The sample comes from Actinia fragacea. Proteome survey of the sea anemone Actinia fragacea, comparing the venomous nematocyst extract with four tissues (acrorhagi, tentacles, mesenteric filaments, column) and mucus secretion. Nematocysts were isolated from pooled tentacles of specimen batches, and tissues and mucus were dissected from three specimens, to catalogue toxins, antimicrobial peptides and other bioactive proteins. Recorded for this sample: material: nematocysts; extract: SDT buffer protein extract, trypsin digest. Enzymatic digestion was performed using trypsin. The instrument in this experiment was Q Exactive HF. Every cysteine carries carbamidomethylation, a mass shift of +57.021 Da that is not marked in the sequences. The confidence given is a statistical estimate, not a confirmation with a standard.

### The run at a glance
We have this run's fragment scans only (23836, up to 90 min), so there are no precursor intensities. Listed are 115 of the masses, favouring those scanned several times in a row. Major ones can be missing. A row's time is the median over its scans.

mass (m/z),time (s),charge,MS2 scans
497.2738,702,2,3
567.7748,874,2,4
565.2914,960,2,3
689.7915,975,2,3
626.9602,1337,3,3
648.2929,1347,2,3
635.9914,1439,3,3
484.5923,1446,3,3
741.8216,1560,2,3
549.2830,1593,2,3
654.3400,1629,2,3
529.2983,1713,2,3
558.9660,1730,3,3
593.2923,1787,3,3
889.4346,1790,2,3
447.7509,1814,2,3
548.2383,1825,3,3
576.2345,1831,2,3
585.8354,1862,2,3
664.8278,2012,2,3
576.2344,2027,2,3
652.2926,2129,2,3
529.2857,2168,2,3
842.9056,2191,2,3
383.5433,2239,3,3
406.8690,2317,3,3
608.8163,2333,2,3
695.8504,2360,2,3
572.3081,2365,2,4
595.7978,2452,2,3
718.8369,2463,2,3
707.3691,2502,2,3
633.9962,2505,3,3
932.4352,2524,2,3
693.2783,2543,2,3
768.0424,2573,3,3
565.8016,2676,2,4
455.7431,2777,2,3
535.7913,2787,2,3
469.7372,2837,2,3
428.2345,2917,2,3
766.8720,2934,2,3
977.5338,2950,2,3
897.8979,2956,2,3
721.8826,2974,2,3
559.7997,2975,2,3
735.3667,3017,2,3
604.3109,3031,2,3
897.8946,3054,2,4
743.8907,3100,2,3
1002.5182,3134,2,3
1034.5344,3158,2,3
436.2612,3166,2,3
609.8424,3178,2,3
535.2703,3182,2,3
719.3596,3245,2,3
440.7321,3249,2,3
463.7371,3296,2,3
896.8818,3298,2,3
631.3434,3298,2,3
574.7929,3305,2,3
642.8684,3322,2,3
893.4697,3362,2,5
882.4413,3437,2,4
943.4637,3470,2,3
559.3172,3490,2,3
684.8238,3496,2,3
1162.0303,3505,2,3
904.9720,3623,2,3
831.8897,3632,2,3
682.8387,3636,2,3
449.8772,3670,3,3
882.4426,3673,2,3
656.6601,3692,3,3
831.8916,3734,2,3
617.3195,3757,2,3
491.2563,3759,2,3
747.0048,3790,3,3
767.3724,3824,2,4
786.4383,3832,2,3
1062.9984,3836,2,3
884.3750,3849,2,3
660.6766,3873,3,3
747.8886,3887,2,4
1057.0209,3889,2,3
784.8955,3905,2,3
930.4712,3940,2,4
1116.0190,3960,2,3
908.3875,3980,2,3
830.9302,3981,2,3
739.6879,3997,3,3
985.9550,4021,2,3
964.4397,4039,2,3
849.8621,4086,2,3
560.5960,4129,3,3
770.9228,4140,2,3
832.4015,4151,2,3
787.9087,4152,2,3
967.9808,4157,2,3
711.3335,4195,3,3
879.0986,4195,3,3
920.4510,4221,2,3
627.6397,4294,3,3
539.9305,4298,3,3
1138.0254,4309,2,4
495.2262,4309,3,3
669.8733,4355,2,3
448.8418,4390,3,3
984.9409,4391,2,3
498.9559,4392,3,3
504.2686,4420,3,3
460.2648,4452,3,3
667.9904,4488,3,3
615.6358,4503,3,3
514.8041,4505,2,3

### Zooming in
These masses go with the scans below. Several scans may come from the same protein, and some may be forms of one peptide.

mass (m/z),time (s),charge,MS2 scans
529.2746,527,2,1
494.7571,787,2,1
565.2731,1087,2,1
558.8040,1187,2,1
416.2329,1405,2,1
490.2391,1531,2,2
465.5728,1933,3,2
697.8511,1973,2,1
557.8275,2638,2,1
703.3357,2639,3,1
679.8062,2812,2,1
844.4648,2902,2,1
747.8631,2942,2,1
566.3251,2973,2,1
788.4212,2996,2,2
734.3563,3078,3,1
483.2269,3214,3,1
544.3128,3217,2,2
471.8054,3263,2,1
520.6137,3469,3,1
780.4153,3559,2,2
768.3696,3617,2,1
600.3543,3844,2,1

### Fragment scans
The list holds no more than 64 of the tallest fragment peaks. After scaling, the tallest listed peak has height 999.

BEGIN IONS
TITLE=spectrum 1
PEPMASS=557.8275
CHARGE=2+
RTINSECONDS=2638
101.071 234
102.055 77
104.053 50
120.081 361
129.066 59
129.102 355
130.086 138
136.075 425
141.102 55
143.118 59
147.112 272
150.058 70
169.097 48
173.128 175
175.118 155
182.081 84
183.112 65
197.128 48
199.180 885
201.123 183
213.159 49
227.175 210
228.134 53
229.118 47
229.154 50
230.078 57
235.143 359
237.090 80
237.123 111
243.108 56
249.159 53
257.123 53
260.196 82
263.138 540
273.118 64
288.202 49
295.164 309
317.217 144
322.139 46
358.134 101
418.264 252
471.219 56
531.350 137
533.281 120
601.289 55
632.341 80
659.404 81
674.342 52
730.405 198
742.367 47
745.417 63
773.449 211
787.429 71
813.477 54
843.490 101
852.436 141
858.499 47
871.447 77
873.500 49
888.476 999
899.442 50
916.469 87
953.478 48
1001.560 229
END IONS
Peak identities:
| m/z | ion |
|---|---|
| 147.112 | y1 |
| 260.196 | y2 |
| 317.217 | y3 |
| 418.264 | y4 |
| 531.350 | y5 |
| 659.404 | y6 |
| 773.449 | y7 |
| 888.476 | y8 |
| 1001.560 | y9 |
| 227.175 | b2 |
| 129.102 | y1-H2O |
| 130.086 | y1-NH3 |
| 871.447 | y8-NH3 |
| 199.180 | a2 |
| 358.134 | DNQ internal |
| 471.219 | LDNQ internal |
| 101.071 | immonium Q |
Best match: LLDNQLTGIK [very high, 99%]
Protein: 2-amino-3-ketobutyrate coenzyme A ligase, mitochondrial (LOC116306389, A0A6P8J2K4, Actinia tenebrosa)

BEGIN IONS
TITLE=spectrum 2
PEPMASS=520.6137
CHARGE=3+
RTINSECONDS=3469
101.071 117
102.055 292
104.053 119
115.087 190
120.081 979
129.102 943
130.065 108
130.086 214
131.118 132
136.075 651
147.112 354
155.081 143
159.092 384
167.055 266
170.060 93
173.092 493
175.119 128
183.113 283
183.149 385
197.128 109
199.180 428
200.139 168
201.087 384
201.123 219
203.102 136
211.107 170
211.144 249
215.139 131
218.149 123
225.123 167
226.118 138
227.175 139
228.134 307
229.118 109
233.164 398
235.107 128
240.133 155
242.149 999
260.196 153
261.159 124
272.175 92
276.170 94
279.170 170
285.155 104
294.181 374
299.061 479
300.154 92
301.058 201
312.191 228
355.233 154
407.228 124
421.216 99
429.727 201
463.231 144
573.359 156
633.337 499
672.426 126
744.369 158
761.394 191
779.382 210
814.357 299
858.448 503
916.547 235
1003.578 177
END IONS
Peak identities:
| m/z | ion |
|---|---|
| 147.112 | y1 |
| 218.149 | y2 |
| 463.231 | y4 |
| 633.337 | y6 |
| 761.394 | y7 |
| 858.448 | y8 |
| 429.727 | y8++ |
| 228.134 | b2 |
| 129.102 | y1-H2O |
| 130.086 | y1-NH3 |
| 201.123 | y2-NH3 |
| 744.369 | y7-NH3 |
| 421.216 | y8-NH3++ |
| 211.107 | b2-NH3 |
| 200.139 | a2 |
| 285.155 | GLN internal |
| 294.181 | PLT-H2O internal |
| 312.191 | PLT internal |
| 101.071 | immonium Q |
| 104.053 | immonium M |
| 136.075 | immonium Y |
Best match: LNPLTYPQGLNMAK [very high, 99%]
Protein: Ras-related C3 botulinum toxin substrate 1 (LOC116303415, A0A6P8IPL5, Actinia tenebrosa)

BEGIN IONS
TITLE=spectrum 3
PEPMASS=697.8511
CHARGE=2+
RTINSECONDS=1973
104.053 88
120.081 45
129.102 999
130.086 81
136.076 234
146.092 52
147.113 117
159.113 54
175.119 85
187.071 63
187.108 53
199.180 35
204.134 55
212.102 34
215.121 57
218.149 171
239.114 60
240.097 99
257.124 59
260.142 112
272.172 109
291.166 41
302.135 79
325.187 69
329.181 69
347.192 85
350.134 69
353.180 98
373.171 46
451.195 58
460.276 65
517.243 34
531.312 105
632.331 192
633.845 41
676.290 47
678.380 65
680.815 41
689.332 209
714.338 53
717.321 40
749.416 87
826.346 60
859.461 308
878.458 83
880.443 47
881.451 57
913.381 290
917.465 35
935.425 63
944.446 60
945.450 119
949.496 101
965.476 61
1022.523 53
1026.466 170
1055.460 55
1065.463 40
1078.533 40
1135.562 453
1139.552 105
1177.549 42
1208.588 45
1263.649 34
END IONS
Peak identities:
| m/z | ion |
|---|---|
| 147.113 | y1 |
| 218.149 | y2 |
| 347.192 | y3 |
| 460.276 | y4 |
| 531.312 | y5 |
| 678.380 | y6 |
| 749.416 | y7 |
| 878.458 | y8 |
| 949.496 | y9 |
| 1078.533 | y10 |
| 1135.562 | y11 |
| 1263.649 | y12 |
| 632.331 | y12++ |
| 260.142 | b2 |
| 517.243 | b5 |
| 717.321 | b7 |
| 935.425 | b9 |
| 1177.549 | b11 |
| 129.102 | y1-H2O |
| 130.086 | y1-NH3 |
| 329.181 | y3-H2O |
| 689.332 | p-NH3++ |
| 104.053 | immonium M |
| 120.081 | immonium F |
Best match: MKGEAEAFAIEAK [very high, 99%]
Protein: Flotillin-1-like (LOC116308665, A0A6P8JF55, Actinia tenebrosa)

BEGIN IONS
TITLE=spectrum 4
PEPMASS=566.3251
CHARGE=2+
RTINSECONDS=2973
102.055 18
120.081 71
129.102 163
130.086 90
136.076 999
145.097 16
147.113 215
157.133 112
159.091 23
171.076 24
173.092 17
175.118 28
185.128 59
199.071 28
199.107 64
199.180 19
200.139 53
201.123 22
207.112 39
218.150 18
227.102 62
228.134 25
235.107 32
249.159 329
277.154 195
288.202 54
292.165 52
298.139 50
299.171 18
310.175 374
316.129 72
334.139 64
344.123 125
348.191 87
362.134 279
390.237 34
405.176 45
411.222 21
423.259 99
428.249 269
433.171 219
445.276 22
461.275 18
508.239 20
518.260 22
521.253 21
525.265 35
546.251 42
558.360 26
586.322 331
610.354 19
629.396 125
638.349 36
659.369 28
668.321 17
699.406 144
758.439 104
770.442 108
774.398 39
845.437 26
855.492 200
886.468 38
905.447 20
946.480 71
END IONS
Peak identities:
| m/z | ion |
|---|---|
| 147.113 | y1 |
| 218.150 | y2 |
| 445.276 | y4 |
| 558.360 | y5 |
| 629.396 | y6 |
| 758.439 | y7 |
| 855.492 | y8 |
| 428.249 | y8++ |
| 277.154 | b2 |
| 129.102 | y1-H2O |
| 130.086 | y1-NH3 |
| 200.139 | y2-H2O |
| 201.123 | y2-NH3 |
| 249.159 | a2 |
| 157.133 | AL-CO internal |
| 185.128 | AL internal |
| 199.107 | PE-CO internal |
| 227.102 | PE internal |
| 228.134 | LN internal |
| 298.139 | PEA internal |
| 299.171 | ALN internal |
| 411.222 | PEAL internal |
| 525.265 | PEALN internal |
| 638.349 | PEALNL internal |
| 102.055 | immonium E |
| 136.076 | immonium Y |
Best match: LYPEALNLAK [very high, 99%]
Protein: Uncharacterized protein LOC116297319 (LOC116297319, A0A6P8I8I8, Actinia tenebrosa)

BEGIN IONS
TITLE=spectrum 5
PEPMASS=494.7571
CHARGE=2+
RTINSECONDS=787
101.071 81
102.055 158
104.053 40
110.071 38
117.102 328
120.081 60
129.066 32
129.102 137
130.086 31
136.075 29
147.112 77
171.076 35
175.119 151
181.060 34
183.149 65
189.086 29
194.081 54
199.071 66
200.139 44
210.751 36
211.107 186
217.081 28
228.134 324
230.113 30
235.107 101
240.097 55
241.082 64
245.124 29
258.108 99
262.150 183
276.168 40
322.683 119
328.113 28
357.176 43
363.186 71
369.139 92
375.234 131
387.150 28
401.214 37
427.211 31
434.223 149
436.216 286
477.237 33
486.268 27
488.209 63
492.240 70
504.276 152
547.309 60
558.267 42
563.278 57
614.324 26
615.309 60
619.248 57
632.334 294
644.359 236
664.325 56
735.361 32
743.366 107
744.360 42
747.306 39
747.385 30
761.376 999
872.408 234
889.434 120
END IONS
Peak identities:
| m/z | ion |
|---|---|
| 175.119 | y1 |
| 262.150 | y2 |
| 375.234 | y3 |
| 504.276 | y4 |
| 632.334 | y5 |
| 761.376 | y6 |
| 889.434 | y7 |
| 228.134 | b2 |
| 357.176 | b3 |
| 245.124 | y2-NH3 |
| 486.268 | y4-H2O |
| 614.324 | y5-H2O |
| 615.309 | y5-NH3 |
| 743.366 | y6-H2O |
| 872.408 | y7-NH3 |
| 436.216 | y7-H2O++ |
| 211.107 | b2-NH3 |
| 200.139 | a2 |
| 230.113 | QE-CO internal |
| 240.097 | QE-H2O internal |
| 258.108 | QE internal |
| 369.139 | EQE-H2O internal |
| 387.150 | EQE internal |
| 101.071 | immonium Q |
| 102.055 | immonium E |
Best match: VQEQEISR [very high, 99%]
Protein: Flotillin-1-like (LOC116308665, A0A6P8JF55, Actinia tenebrosa)

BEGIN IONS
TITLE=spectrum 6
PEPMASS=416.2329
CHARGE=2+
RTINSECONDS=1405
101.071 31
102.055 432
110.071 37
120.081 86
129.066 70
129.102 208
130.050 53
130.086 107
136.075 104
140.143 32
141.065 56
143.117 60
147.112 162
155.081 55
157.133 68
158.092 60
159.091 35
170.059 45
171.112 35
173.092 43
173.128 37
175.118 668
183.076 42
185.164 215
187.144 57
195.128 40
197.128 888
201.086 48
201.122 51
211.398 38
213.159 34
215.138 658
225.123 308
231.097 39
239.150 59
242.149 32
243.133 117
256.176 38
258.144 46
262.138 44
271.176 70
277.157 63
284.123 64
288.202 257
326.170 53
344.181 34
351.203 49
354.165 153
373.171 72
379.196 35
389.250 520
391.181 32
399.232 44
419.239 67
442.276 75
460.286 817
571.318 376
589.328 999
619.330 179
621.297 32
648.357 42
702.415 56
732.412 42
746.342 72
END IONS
Peak identities:
| m/z | ion |
|---|---|
| 175.118 | y1 |
| 288.202 | y2 |
| 389.250 | y3 |
| 460.286 | y4 |
| 589.328 | y5 |
| 702.415 | y6 |
| 243.133 | b2 |
| 158.092 | y1-NH3 |
| 271.176 | y2-NH3 |
| 442.276 | y4-H2O |
| 571.318 | y5-H2O |
| 225.123 | b2-H2O |
| 354.165 | b3-H2O |
| 102.055 | a1 |
| 215.138 | a2 |
| 344.181 | a3 |
| 155.081 | AT-H2O internal |
| 173.092 | AT internal |
| 183.076 | EA-H2O internal |
| 201.086 | EA internal |
Best match: ELEATIR [very high, 99%]
Protein: Flotillin-1-like (LOC116308665, A0A6P8JF55, Actinia tenebrosa)

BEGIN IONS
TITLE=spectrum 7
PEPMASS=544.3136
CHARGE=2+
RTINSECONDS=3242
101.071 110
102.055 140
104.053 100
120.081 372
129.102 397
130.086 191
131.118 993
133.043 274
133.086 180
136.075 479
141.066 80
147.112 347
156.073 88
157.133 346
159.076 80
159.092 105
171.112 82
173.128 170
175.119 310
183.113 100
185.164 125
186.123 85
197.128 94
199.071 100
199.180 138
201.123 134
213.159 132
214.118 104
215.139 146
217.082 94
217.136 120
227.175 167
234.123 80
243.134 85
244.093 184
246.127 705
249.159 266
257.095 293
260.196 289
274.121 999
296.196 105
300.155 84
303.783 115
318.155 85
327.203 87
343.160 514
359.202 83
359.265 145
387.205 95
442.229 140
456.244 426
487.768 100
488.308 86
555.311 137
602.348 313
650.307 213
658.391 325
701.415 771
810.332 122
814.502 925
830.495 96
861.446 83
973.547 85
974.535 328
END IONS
Peak identities:
| m/z | ion |
|---|---|
| 147.112 | y1 |
| 260.196 | y2 |
| 359.265 | y3 |
| 488.308 | y4 |
| 602.348 | y5 |
| 701.415 | y6 |
| 814.502 | y7 |
| 974.535 | y8 |
| 487.768 | y8++ |
| 274.121 | b2 |
| 387.205 | b3 |
| 129.102 | y1-H2O |
| 130.086 | y1-NH3 |
| 246.127 | a2 |
| 327.203 | IVN internal |
| 343.160 | VNE internal |
| 442.229 | VNEV internal |
| 456.244 | IVNE internal |
| 102.055 | immonium E |
| 133.043 | immonium C(cam) |
Best match: LCIVNEVLK [very high, 99%]
Protein: Uncharacterized protein LOC116293405 (LOC116293405, A0A6P8HNS4, Actinia tenebrosa)

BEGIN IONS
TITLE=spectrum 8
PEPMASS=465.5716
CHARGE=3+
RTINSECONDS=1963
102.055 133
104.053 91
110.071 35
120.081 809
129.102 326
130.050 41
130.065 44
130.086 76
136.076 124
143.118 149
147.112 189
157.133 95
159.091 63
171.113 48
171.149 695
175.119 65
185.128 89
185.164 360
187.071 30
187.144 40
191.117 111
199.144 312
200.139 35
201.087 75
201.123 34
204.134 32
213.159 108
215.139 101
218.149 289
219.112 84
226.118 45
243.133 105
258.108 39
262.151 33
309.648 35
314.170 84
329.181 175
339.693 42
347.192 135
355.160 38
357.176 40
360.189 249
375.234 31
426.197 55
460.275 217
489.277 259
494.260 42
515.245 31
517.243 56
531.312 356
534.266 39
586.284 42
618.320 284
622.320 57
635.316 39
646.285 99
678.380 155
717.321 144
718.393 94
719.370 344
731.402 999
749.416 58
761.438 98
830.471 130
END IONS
Same neutral mass as scan 3, at another charge and at about the same time. Shared peaks include that scan's b7, y1, y2, y3, y4, y5, y6 and y7.
Peak identities:
| m/z | ion |
|---|---|
| 147.112 | y1 |
| 218.149 | y2 |
| 347.192 | y3 |
| 460.275 | y4 |
| 531.312 | y5 |
| 678.380 | y6 |
| 339.693 | y6++ |
| 749.416 | y7 |
| 517.243 | b5 |
| 646.285 | b6 |
| 717.321 | b7 |
| 129.102 | y1-H2O |
| 130.086 | y1-NH3 |
| 200.139 | y2-H2O |
| 201.123 | y2-NH3 |
| 329.181 | y3-H2O |
| 731.402 | y7-H2O |
| 157.133 | AI-CO internal |
| 185.128 | AI internal |
| 187.071 | GE internal |
| 191.117 | AF-CO internal |
| 201.087 | EA internal |
| 215.139 | IE-CO internal |
| 219.112 | AF internal |
| 243.133 | IE internal |
| 258.108 | GEA internal |
| 314.170 | AIE internal |
| 102.055 | immonium E |
| 104.053 | immonium M |
| 120.081 | immonium F |
Best match: MKGEAEAFAIEAK [very high, 99%]
Protein: Flotillin-1-like (LOC116308665, A0A6P8JF55, Actinia tenebrosa)

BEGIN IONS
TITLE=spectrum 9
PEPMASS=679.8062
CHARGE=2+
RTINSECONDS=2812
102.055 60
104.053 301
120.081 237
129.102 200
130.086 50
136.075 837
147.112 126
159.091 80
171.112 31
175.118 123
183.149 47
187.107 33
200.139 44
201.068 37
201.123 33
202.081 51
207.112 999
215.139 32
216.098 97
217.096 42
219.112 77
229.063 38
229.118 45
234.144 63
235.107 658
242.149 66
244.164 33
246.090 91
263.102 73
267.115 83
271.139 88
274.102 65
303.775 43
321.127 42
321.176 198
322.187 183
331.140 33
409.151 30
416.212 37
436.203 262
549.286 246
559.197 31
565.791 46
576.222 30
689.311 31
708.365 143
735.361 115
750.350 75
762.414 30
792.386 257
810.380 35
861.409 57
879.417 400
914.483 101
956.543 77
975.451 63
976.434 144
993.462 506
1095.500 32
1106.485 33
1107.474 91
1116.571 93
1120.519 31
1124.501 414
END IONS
Peak identities:
| m/z | ion |
|---|---|
| 147.112 | y1 |
| 234.144 | y2 |
| 321.176 | y3 |
| 436.203 | y4 |
| 549.286 | y5 |
| 735.361 | y6 |
| 792.386 | y7 |
| 879.417 | y8 |
| 993.462 | y9 |
| 1124.501 | y10 |
| 235.107 | b2 |
| 129.102 | y1-H2O |
| 130.086 | y1-NH3 |
| 861.409 | y8-H2O |
| 975.451 | y9-H2O |
| 976.434 | y9-NH3 |
| 1106.485 | y10-H2O |
| 217.096 | b2-H2O |
| 207.112 | a2 |
| 201.123 | LD-CO internal |
| 202.081 | NS internal |
| 229.118 | LD internal |
| 246.090 | MN internal |
| 331.140 | SGW internal |
| 409.151 | YMN internal |
| 104.053 | immonium M |
| 136.075 | immonium Y |
| 159.091 | immonium W |
Best match: AYMNSGWLDSSK [very high, 99%]
Protein: Fermitin family homolog 2-like (LOC116308957, A0A6P8JGB6, Actinia tenebrosa)

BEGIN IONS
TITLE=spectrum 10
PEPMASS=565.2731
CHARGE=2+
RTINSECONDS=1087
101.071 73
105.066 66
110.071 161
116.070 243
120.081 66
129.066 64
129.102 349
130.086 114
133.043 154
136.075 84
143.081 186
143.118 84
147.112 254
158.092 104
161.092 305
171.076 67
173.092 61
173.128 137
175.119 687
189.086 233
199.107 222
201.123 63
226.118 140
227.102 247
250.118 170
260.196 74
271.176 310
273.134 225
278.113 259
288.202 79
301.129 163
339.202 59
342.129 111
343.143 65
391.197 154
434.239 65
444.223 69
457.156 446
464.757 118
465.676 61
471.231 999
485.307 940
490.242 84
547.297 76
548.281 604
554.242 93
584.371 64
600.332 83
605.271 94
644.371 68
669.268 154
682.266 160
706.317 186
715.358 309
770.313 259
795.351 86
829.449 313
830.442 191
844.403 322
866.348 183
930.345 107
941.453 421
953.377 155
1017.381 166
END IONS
Peak identities:
| m/z | ion |
|---|---|
| 147.112 | y1 |
| 260.196 | y2 |
| 485.307 | y4 |
| 600.332 | y5 |
| 715.358 | y6 |
| 844.403 | y7 |
| 941.453 | y8 |
| 471.231 | y8++ |
| 189.086 | b2 |
| 129.102 | y1-H2O |
| 130.086 | y1-NH3 |
| 171.076 | b2-H2O |
| 161.092 | a2 |
| 339.202 | PQL internal |
| 342.129 | PED internal |
| 457.156 | PEDD internal |
| 682.266 | PEDDPQ internal |
| 101.071 | immonium Q |
Best match: STPEDDPQLK [very high, 99%]
Protein: Uncharacterized protein LOC116293405 (LOC116293405, A0A6P8HNS4, Actinia tenebrosa)

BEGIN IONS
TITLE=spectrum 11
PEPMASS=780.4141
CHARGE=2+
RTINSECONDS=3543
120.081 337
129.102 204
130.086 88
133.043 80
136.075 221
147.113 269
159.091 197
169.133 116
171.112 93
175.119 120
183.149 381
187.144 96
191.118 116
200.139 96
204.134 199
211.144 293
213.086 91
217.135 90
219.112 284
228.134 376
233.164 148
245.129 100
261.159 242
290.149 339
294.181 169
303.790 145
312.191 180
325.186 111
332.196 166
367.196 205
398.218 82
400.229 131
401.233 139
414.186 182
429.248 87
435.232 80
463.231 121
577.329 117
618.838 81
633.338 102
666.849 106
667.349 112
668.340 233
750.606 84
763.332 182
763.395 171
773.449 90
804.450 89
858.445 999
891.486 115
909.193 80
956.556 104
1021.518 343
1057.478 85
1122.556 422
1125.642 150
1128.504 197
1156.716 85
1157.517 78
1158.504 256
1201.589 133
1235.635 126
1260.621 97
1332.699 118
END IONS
The same neutral mass as scan 2, in a different charge state. The peaks in common include that scan's b2, y1, y4, y6 and y8.
Peak identities:
| m/z | ion |
|---|---|
| 147.113 | y1 |
| 463.231 | y4 |
| 633.338 | y6 |
| 858.445 | y8 |
| 1021.518 | y9 |
| 1122.556 | y10 |
| 1235.635 | y11 |
| 1332.699 | y12 |
| 666.849 | y12++ |
| 228.134 | b2 |
| 325.186 | b3 |
| 129.102 | y1-H2O |
| 130.086 | y1-NH3 |
| 200.139 | a2 |
| 294.181 | PLT-H2O internal |
| 312.191 | PLT internal |
| 136.075 | immonium Y |
| 667.349 | y12++ isotope |
Best match: LNPLTYPQGLNMAK [very high, 99%]
Protein: Ras-related C3 botulinum toxin substrate 1 (LOC116303415, A0A6P8IPL5, Actinia tenebrosa)

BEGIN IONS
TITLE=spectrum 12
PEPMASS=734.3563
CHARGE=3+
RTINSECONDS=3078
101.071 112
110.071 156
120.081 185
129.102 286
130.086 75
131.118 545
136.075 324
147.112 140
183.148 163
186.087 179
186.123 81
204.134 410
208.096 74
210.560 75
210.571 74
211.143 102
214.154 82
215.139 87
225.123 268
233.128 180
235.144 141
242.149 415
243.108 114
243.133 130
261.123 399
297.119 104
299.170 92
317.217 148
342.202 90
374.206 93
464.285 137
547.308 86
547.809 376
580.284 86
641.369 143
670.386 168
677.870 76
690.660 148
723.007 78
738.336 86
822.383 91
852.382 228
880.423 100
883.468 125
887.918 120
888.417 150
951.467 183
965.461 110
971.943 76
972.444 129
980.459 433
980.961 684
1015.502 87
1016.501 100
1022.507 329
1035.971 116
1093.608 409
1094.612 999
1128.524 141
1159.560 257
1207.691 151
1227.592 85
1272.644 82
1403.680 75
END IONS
Peak identities:
| m/z | ion |
|---|---|
| 147.112 | y1 |
| 204.134 | y2 |
| 317.217 | y3 |
| 464.285 | y4 |
| 880.423 | y7 |
| 951.467 | y8 |
| 1022.507 | y9 |
| 1159.560 | y10 |
| 580.284 | y10++ |
| 1272.644 | y11 |
| 1403.680 | y12 |
| 887.918 | y15++ |
| 980.459 | y17++ |
| 242.149 | b2 |
| 299.170 | b3 |
| 129.102 | y1-H2O |
| 130.086 | y1-NH3 |
| 186.123 | y2-H2O |
| 822.383 | y14-NH3++ |
| 971.943 | y17-NH3++ |
| 1035.971 | y18-NH3++ |
| 225.123 | b2-NH3 |
| 214.154 | a2 |
| 101.071 | immonium Q |
| 110.071 | immonium H |
| 120.081 | immonium F |
| 888.417 | y15++ isotope |
| 972.444 | y17-NH3++ isotope |
| 980.961 | y17++ isotope |
Best match: IQGQNQEMLHAACQQFLGK [very high, 99%]
Protein: Flotillin-1-like (LOC116308665, A0A6P8JF55, Actinia tenebrosa)
Likely also present: YPIPINQPLAGQR/2 at m/z 733.91, with b2 261.123, b3 374.206, y6 641.369, y8 883.468, y10 1093.608

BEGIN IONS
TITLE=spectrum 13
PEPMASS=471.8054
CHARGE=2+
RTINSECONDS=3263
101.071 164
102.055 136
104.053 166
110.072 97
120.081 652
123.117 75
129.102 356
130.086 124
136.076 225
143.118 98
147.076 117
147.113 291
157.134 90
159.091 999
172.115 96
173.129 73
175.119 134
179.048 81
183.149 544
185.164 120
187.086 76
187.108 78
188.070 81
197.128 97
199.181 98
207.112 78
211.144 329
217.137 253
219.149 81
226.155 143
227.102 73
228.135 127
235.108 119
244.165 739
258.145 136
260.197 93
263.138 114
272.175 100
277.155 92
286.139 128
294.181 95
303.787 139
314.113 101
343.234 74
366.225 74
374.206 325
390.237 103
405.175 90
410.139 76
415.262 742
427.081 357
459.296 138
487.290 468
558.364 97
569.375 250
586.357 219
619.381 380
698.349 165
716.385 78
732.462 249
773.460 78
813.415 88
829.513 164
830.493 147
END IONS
Peak identities:
| m/z | ion |
|---|---|
| 147.113 | y1 |
| 244.165 | y2 |
| 343.234 | y3 |
| 619.381 | y5 |
| 732.462 | y6 |
| 829.513 | y7 |
| 415.262 | y7++ |
| 211.144 | b2 |
| 487.290 | b4 |
| 129.102 | y1-H2O |
| 130.086 | y1-NH3 |
| 226.155 | y2-H2O |
| 183.149 | a2 |
| 459.296 | a4 |
| 374.206 | PLY internal |
| 390.237 | LYL internal |
| 586.357 | PLYLV internal |
| 136.076 | immonium Y |
Best match: IPLYLVPK [very high, 99%]
Protein: Folylpolyglutamate synthase (LOC116304038, A0A6P8ITG2, Actinia tenebrosa)

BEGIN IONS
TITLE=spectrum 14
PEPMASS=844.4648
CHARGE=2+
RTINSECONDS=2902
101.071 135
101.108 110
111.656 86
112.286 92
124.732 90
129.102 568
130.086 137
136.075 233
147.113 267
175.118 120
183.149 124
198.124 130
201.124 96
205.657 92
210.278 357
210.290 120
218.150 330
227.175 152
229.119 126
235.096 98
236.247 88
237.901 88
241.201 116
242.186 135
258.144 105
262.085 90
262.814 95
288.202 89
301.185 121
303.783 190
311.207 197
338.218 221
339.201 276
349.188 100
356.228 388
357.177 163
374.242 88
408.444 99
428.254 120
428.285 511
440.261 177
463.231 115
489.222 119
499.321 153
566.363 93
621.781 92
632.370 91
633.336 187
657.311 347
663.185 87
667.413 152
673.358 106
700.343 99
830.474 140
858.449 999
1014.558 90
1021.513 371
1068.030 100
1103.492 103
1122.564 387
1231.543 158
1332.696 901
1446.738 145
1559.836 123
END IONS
Relative to scan 2, the neutral mass is about 128.10 Da heavier. Shared peaks include scan 2's y1, y2, y4, y6 and y8. Shifted by that mass: scan 2's b2 to 356.228 (b3 here).
Peak identities:
| m/z | ion |
|---|---|
| 147.113 | y1 |
| 218.150 | y2 |
| 349.188 | y3 |
| 463.231 | y4 |
| 633.336 | y6 |
| 858.449 | y8 |
| 1021.513 | y9 |
| 1122.564 | y10 |
| 1332.696 | y12 |
| 1446.738 | y13 |
| 242.186 | b2 |
| 356.228 | b3 |
| 566.363 | b5 |
| 667.413 | b6 |
| 830.474 | b7 |
| 129.102 | y1-H2O |
| 130.086 | y1-NH3 |
| 201.124 | y2-NH3 |
| 338.218 | b3-H2O |
| 339.201 | b3-NH3 |
| 101.108 | a1 |
| 101.071 | immonium Q |
| 136.075 | immonium Y |
Best match: KLNPLTYPQGLNMAK [very high, 99%]
Protein: Ras-related C3 botulinum toxin substrate 1 (LOC116303415, A0A6P8IPL5, Actinia tenebrosa)

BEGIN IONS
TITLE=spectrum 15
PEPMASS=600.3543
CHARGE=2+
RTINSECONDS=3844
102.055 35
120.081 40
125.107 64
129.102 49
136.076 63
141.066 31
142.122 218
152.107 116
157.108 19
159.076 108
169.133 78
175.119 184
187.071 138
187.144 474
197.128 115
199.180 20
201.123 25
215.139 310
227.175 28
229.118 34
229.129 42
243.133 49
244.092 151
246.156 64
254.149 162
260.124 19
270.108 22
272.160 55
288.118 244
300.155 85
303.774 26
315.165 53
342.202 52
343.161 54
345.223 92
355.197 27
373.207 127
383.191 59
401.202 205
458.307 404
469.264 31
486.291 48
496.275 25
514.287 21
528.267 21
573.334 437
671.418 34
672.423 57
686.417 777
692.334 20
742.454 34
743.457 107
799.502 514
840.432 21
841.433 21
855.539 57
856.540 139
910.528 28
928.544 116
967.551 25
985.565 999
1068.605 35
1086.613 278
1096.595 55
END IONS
Peak identities:
| m/z | ion |
|---|---|
| 175.119 | y1 |
| 246.156 | y2 |
| 345.223 | y3 |
| 458.307 | y4 |
| 573.334 | y5 |
| 686.417 | y6 |
| 799.502 | y7 |
| 928.544 | y8 |
| 985.565 | y9 |
| 1086.613 | y10 |
| 215.139 | b2 |
| 272.160 | b3 |
| 401.202 | b4 |
| 514.287 | b5 |
| 157.108 | y1-H2O |
| 229.129 | y2-NH3 |
| 910.528 | y8-H2O |
| 967.551 | y9-H2O |
| 1068.605 | y10-H2O |
| 197.128 | b2-H2O |
| 254.149 | b3-H2O |
| 383.191 | b4-H2O |
| 496.275 | b5-H2O |
| 187.144 | a2 |
| 373.207 | a4 |
| 486.291 | a5 |
| 141.066 | TG-H2O internal |
| 159.076 | TG internal |
| 199.180 | IL-CO internal |
| 201.123 | LD-CO internal |
| 227.175 | IL internal |
| 229.118 | LD internal |
| 243.133 | EI internal |
| 270.108 | TGE-H2O internal |
| 288.118 | TGE internal |
| 300.155 | GEI internal |
| 342.202 | ILD internal |
| 102.055 | immonium E |
Best match: LTGEILDIVAR [very high, 99%]
Protein: Flotillin-1-like (LOC116308665, A0A6P8JF55, Actinia tenebrosa)
Likely also present: DAGVIAGINVLR/2 at m/z 599.35, with b2 187.071, b3 244.092, b4 343.161, y6 671.418, y7 742.454, y8 855.539

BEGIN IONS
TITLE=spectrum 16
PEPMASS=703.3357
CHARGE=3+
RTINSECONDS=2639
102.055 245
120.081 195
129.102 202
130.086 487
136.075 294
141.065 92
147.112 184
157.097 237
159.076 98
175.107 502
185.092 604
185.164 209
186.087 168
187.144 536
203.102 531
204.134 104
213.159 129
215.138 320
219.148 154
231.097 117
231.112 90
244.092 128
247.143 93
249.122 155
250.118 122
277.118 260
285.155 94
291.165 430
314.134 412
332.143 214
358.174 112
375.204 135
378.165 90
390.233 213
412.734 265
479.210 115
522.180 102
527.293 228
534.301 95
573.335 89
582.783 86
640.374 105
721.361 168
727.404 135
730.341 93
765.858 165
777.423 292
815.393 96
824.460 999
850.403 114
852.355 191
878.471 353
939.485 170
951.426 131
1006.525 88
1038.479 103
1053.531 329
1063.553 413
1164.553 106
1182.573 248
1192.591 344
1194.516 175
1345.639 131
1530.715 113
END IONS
Peak identities:
| m/z | ion |
|---|---|
| 147.112 | y1 |
| 204.134 | y2 |
| 291.165 | y3 |
| 390.233 | y4 |
| 527.293 | y5 |
| 640.374 | y6 |
| 727.404 | y7 |
| 824.460 | y8 |
| 412.734 | y8++ |
| 939.485 | y9 |
| 1053.531 | y10 |
| 1182.573 | y11 |
| 1345.639 | y12 |
| 730.341 | y13++ |
| 1530.715 | y14 |
| 765.858 | y14++ |
| 815.393 | y15++ |
| 203.102 | b2 |
| 332.143 | b3 |
| 479.210 | b4 |
| 129.102 | y1-H2O |
| 130.086 | y1-NH3 |
| 1164.553 | y11-H2O |
| 582.783 | y11-H2O++ |
| 185.092 | b2-H2O |
| 314.134 | b3-H2O |
| 175.107 | a2 |
| 186.087 | AN internal |
| 219.148 | FV-CO internal |
| 231.097 | TE internal |
| 244.092 | EN internal |
| 247.143 | FV internal |
| 249.122 | EF-CO internal |
| 277.118 | EF internal |
| 285.155 | VAN internal |
| 378.165 | TEF internal |
| 522.180 | YEND internal |
| 534.301 | PSLHV internal |
| 102.055 | immonium E |
| 120.081 | immonium F |
| 136.075 | immonium Y |
Best match: TTEFVANYENDPSLHVSGK [very high, 99%]
Protein: Uncharacterized protein LOC116293405 (LOC116293405, A0A6P8HNS4, Actinia tenebrosa)
Likely also present: TLEGQTGFVEVAR/2 at m/z 703.87, with b2 215.138, y5 573.335, y7 777.423, y8 878.471, y9 1006.525, y10 1063.553, y11 1192.591

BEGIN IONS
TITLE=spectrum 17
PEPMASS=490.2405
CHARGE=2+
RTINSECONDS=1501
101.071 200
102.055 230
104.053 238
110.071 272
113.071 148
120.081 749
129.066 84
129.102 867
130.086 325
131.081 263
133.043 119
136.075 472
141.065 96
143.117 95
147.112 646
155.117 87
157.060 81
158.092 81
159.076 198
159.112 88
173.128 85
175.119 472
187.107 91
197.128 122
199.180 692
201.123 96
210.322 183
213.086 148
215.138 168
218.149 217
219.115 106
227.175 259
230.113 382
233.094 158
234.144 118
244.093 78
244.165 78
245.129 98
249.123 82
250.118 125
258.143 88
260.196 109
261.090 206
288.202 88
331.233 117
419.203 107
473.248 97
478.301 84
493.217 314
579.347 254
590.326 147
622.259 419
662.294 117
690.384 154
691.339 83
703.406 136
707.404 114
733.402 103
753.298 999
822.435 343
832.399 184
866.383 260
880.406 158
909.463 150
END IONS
Peak identities:
| m/z | ion |
|---|---|
| 175.119 | y1 |
| 493.217 | y4 |
| 622.259 | y5 |
| 753.298 | y6 |
| 866.383 | y7 |
| 227.175 | b2 |
| 158.092 | y1-NH3 |
| 199.180 | a2 |
| 102.055 | immonium E |
| 104.053 | immonium M |
| 133.043 | immonium C(cam) |
Best match: ILMEACSR [very high, 99%]
Protein: CCR4-NOT transcription complex subunit 1 (LOC116294578, A0A6P8HR61, Actinia tenebrosa)
Likely also present: ASDQTFLAK/2 at m/z 490.76, with y1 147.112, b2 159.076, y2 218.149, y3 331.233, y4 478.301, y5 579.347, y6 707.404, y7 822.435, y8 909.463

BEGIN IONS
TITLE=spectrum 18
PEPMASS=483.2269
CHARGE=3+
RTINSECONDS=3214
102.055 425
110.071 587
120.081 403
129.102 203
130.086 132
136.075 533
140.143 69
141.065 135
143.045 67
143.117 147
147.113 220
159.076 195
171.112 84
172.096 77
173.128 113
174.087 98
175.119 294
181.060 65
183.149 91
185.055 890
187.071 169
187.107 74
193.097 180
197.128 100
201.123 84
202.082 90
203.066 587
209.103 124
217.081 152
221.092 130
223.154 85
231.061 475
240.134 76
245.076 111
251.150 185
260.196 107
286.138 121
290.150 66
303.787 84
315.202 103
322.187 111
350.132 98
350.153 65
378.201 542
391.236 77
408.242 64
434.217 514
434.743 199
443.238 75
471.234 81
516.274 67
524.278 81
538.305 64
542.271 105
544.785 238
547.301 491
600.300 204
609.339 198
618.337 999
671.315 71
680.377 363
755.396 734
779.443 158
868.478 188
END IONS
Peak identities:
| m/z | ion |
|---|---|
| 175.119 | y1 |
| 434.217 | y4 |
| 547.301 | y5 |
| 618.337 | y6 |
| 755.396 | y7 |
| 378.201 | y7++ |
| 868.478 | y8 |
| 434.743 | y8++ |
| 516.274 | y9++ |
| 544.785 | y10++ |
| 231.061 | b2 |
| 600.300 | y11-H2O++ |
| 203.066 | a2 |
| 143.117 | LG-CO internal |
| 159.076 | EG-CO internal |
| 171.112 | LG internal |
| 187.071 | EG internal |
| 193.097 | GY-CO internal |
| 209.103 | HA internal |
| 217.081 | DE-CO internal |
| 221.092 | GY internal |
| 223.154 | LH-CO internal |
| 245.076 | DE internal |
| 251.150 | LH internal |
| 322.187 | LHA internal |
| 350.132 | EGY internal |
| 471.234 | GYLH internal |
| 102.055 | immonium E |
| 110.071 | immonium H |
| 136.075 | immonium Y |
Best match: DDEGYLHALGMAR [very high, 99%]
Protein: Flotillin-1-like (LOC116308665, A0A6P8JF55, Actinia tenebrosa)

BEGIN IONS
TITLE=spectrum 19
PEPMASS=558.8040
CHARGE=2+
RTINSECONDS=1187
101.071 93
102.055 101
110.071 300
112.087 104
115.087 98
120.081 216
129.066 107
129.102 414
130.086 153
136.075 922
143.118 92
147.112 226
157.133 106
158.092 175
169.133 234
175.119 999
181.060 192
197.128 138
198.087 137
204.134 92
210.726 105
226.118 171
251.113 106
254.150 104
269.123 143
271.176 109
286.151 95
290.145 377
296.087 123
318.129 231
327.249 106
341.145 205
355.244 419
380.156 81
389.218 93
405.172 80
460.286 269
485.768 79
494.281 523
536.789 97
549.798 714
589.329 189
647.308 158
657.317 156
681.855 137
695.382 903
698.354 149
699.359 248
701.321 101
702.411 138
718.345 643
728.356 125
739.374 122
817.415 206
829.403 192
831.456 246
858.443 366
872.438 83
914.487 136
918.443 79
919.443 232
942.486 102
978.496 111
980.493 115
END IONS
Relative to scan 6, the neutral mass is about 285.14 Da heavier. Recurring here: that scan's y1, y4, y5 and y6.
Peak identities:
| m/z | ion |
|---|---|
| 175.119 | y1 |
| 460.286 | y4 |
| 589.329 | y5 |
| 702.411 | y6 |
| 831.456 | y7 |
| 494.281 | y8++ |
| 286.151 | b2 |
| 657.317 | b5 |
| 728.356 | b6 |
| 829.403 | b7 |
| 942.486 | b8 |
| 158.092 | y1-NH3 |
| 271.176 | y2-NH3 |
| 485.768 | y8-NH3++ |
| 269.123 | b2-NH3 |
| 102.055 | a1 |
| 914.487 | a8 |
| 549.798 | p-H2O++ |
| 112.087 | immonium R-NH3 |
Best match: ERELEATIR [very high, 99%]
Protein: Flotillin-1-like (LOC116308665, A0A6P8JF55, Actinia tenebrosa)

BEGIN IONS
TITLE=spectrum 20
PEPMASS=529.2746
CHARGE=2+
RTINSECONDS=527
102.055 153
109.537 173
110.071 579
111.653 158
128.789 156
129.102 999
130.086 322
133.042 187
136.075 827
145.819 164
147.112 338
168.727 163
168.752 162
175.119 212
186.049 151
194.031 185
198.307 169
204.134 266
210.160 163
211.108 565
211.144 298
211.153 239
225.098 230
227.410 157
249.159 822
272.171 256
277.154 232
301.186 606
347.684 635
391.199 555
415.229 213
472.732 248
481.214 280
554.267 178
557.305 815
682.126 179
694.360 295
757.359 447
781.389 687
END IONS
Peak identities:
| m/z | ion |
|---|---|
| 147.112 | y1 |
| 204.134 | y2 |
| 301.186 | y3 |
| 415.229 | y4 |
| 557.305 | y6 |
| 694.360 | y7 |
| 347.684 | y7++ |
| 781.389 | y8 |
| 391.199 | y8++ |
| 472.732 | y9++ |
| 277.154 | b2 |
| 757.359 | b7 |
| 129.102 | y1-H2O |
| 130.086 | y1-NH3 |
| 554.267 | b5-H2O |
| 249.159 | a2 |
| 225.098 | SH internal |
| 110.071 | immonium H |
| 136.075 | immonium Y |
Best match: IYSHAANPGK [very high, 99%]
Protein: Uncharacterized protein LOC116293405 (LOC116293405, A0A6P8HNS4, Actinia tenebrosa)

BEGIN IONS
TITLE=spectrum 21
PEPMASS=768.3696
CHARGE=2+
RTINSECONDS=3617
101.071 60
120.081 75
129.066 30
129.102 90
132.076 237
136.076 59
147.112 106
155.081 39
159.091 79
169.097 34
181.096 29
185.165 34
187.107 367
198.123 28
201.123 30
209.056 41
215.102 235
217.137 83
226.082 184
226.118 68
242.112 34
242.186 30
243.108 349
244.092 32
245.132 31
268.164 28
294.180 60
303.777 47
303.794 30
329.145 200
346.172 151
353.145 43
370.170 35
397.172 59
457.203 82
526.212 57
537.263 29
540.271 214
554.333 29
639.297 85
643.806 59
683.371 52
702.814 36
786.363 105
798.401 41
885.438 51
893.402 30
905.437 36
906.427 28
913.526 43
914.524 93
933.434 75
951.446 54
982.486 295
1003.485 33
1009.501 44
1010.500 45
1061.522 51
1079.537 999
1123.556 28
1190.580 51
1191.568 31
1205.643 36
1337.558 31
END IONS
Peak identities:
| m/z | ion |
|---|---|
| 147.112 | y1 |
| 294.180 | y2 |
| 554.333 | y4 |
| 683.371 | y5 |
| 798.401 | y6 |
| 885.438 | y7 |
| 982.486 | y8 |
| 1079.537 | y9 |
| 540.271 | y9++ |
| 215.102 | b2 |
| 329.145 | b3 |
| 457.203 | b4 |
| 129.102 | y1-H2O |
| 1061.522 | y9-H2O |
| 187.107 | a2 |
| 198.123 | QP-CO internal |
| 226.118 | QP internal |
| 243.108 | NQ internal |
| 397.172 | PPSD internal |
| 526.212 | PPSDE internal |
| 639.297 | PPSDEL internal |
| 101.071 | immonium Q |
| 120.081 | immonium F |
Best match: DVNQPPSDELFFK [very high, 99%]
Protein: Fermitin family homolog 2-like (LOC116308957, A0A6P8JGB6, Actinia tenebrosa)

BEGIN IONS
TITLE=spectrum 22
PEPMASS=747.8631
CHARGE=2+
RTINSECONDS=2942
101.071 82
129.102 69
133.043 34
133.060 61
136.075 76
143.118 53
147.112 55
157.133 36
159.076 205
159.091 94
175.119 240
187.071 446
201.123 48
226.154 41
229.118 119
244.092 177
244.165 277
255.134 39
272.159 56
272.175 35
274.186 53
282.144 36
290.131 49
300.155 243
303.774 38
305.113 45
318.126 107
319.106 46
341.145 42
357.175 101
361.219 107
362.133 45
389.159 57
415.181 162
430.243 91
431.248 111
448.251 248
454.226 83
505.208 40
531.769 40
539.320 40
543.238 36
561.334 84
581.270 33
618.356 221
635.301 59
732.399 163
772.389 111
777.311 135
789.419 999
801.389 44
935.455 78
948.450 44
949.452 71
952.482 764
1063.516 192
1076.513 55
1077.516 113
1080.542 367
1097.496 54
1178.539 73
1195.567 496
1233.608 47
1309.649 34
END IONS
Peak identities:
| m/z | ion |
|---|---|
| 175.119 | y1 |
| 274.186 | y2 |
| 361.219 | y3 |
| 448.251 | y4 |
| 561.334 | y5 |
| 618.356 | y6 |
| 732.399 | y7 |
| 789.419 | y8 |
| 952.482 | y9 |
| 1080.542 | y10 |
| 1195.567 | y11 |
| 187.071 | b2 |
| 300.155 | b3 |
| 415.181 | b4 |
| 543.238 | b5 |
| 430.243 | y4-H2O |
| 772.389 | y8-NH3 |
| 935.455 | y9-NH3 |
| 1063.516 | y10-NH3 |
| 531.769 | y10-H2O++ |
| 1178.539 | y11-NH3 |
| 282.144 | b3-H2O |
| 159.076 | a2 |
| 272.159 | a3 |
| 201.123 | LS internal |
| 229.118 | LD internal |
| 244.092 | DQ internal |
| 357.175 | LDQ internal |
| 101.071 | immonium Q |
| 136.075 | immonium Y |
Best match: DALDQYGNGLSSVR [very high, 99%]
Protein: 2-amino-3-ketobutyrate coenzyme A ligase, mitochondrial (LOC116306389, A0A6P8J2K4, Actinia tenebrosa)

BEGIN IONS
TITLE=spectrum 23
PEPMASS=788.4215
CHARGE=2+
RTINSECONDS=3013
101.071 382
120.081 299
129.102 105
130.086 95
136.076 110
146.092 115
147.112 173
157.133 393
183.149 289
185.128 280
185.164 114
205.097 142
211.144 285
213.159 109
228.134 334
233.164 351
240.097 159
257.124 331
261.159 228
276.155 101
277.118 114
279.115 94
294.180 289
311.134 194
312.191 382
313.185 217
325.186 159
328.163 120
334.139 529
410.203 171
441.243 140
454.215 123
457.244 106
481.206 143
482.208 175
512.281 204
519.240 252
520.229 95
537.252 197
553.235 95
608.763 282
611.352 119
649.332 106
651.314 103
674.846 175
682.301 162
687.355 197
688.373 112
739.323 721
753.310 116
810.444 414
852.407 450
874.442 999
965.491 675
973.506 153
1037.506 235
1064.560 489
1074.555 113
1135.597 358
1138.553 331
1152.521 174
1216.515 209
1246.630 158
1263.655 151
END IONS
Compared with scan 2, this peptide measures about 16.01 Da heavier. Shared peaks include scan 2's b2 and y1. Shifted by that mass: scan 2's y6 to 649.332, y8 to 874.442.
Peak identities:
| m/z | ion |
|---|---|
| 147.112 | y1 |
| 649.332 | y6 |
| 874.442 | y8 |
| 1037.506 | y9 |
| 1138.553 | y10 |
| 674.846 | y12++ |
| 228.134 | b2 |
| 325.186 | b3 |
| 129.102 | y1-H2O |
| 130.086 | y1-NH3 |
| 810.444 | y8-CH4SO |
| 973.506 | y9-CH4SO |
| 1074.555 | y10-CH4SO |
| 101.071 | immonium Q |
| 136.076 | immonium Y |
Best match: LNPLTYPQGLNM(ox)AK [high, 90%]
Protein: Ras-related C3 botulinum toxin substrate 1 (LOC116303415, A0A6P8IPL5, Actinia tenebrosa)

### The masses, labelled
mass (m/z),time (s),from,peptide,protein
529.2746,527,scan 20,IYSHAANPGK,Uncharacterized protein LOC116293405 (A0A6P8HNS4)
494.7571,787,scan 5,VQEQEISR,Flotillin-1-like (A0A6P8JF55)
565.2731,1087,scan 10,STPEDDPQLK,Uncharacterized protein LOC116293405 (A0A6P8HNS4)
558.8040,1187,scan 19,ERELEATIR,Flotillin-1-like (A0A6P8JF55)
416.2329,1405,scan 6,ELEATIR,Flotillin-1-like (A0A6P8JF55)
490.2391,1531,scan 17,ILMEACSR,CCR4-NOT transcription complex subunit 1 (A0A6P8HR61)
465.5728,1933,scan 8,MKGEAEAFAIEAK,Flotillin-1-like (A0A6P8JF55)
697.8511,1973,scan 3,MKGEAEAFAIEAK,Flotillin-1-like (A0A6P8JF55)
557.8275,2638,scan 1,LLDNQLTGIK,"2-amino-3-ketobutyrate coenzyme A ligase, mitochondrial (A0A6P8J2K4)"
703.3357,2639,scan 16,TTEFVANYENDPSLHVSGK,Uncharacterized protein LOC116293405 (A0A6P8HNS4)
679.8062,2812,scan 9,AYMNSGWLDSSK,Fermitin family homolog 2-like (A0A6P8JGB6)
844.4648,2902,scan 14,KLNPLTYPQGLNMAK,Ras-related C3 botulinum toxin substrate 1 (A0A6P8IPL5)
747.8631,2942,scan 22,DALDQYGNGLSSVR,"2-amino-3-ketobutyrate coenzyme A ligase, mitochondrial (A0A6P8J2K4)"
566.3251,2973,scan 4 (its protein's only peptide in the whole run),LYPEALNLAK,Uncharacterized protein LOC116297319 (A0A6P8I8I8) (rests on one peptide)
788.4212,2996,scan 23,LNPLTYPQGLNM(ox)AK,Ras-related C3 botulinum toxin substrate 1 (A0A6P8IPL5)
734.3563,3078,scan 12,IQGQNQEMLHAACQQFLGK,Flotillin-1-like (A0A6P8JF55)
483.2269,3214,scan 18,DDEGYLHALGMAR,Flotillin-1-like (A0A6P8JF55)
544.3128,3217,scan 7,LCIVNEVLK,Uncharacterized protein LOC116293405 (A0A6P8HNS4)
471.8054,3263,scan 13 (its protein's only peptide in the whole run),IPLYLVPK,Folylpolyglutamate synthase (A0A6P8ITG2) (rests on one peptide)
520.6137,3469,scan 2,LNPLTYPQGLNMAK,Ras-related C3 botulinum toxin substrate 1 (A0A6P8IPL5)
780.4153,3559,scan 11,LNPLTYPQGLNMAK,Ras-related C3 botulinum toxin substrate 1 (A0A6P8IPL5)
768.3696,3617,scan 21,DVNQPPSDELFFK,Fermitin family homolog 2-like (A0A6P8JGB6)
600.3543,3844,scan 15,LTGEILDIVAR,Flotillin-1-like (A0A6P8JF55)

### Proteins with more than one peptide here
- Scans 1 and 22: 2 peptides of 2-amino-3-ketobutyrate coenzyme A ligase, mitochondrial (LOC116306389, A0A6P8J2K4, Actinia tenebrosa). These scans cover residues 33-42 and 93-106 of its 424 residues.
- Scans 2, 11, 14 and 23: 2 peptides of Ras-related C3 botulinum toxin substrate 1 (LOC116303415, A0A6P8IPL5, Actinia tenebrosa). These scans cover residues 133-147 of its 193 residues.
- Scans 3, 5, 6, 8, 12, 15, 18 and 19: 7 peptides of Flotillin-1-like (LOC116308665, A0A6P8JF55, Actinia tenebrosa). These scans cover residues 75-93, 158-170, 269-276, 278-286, 320-332 and 395-405 of its 428 residues.
- Scans 7, 10, 16 and 20: 4 peptides of Uncharacterized protein LOC116293405 (LOC116293405, A0A6P8HNS4, Actinia tenebrosa). These scans cover residues 75-93, 158-166, 406-415 and 417-426 of its 468 residues.
- Scans 9 and 21: 2 peptides of Fermitin family homolog 2-like (LOC116308957, A0A6P8JGB6, Actinia tenebrosa). These scans cover residues 256-267 and 666-678 of its 684 residues.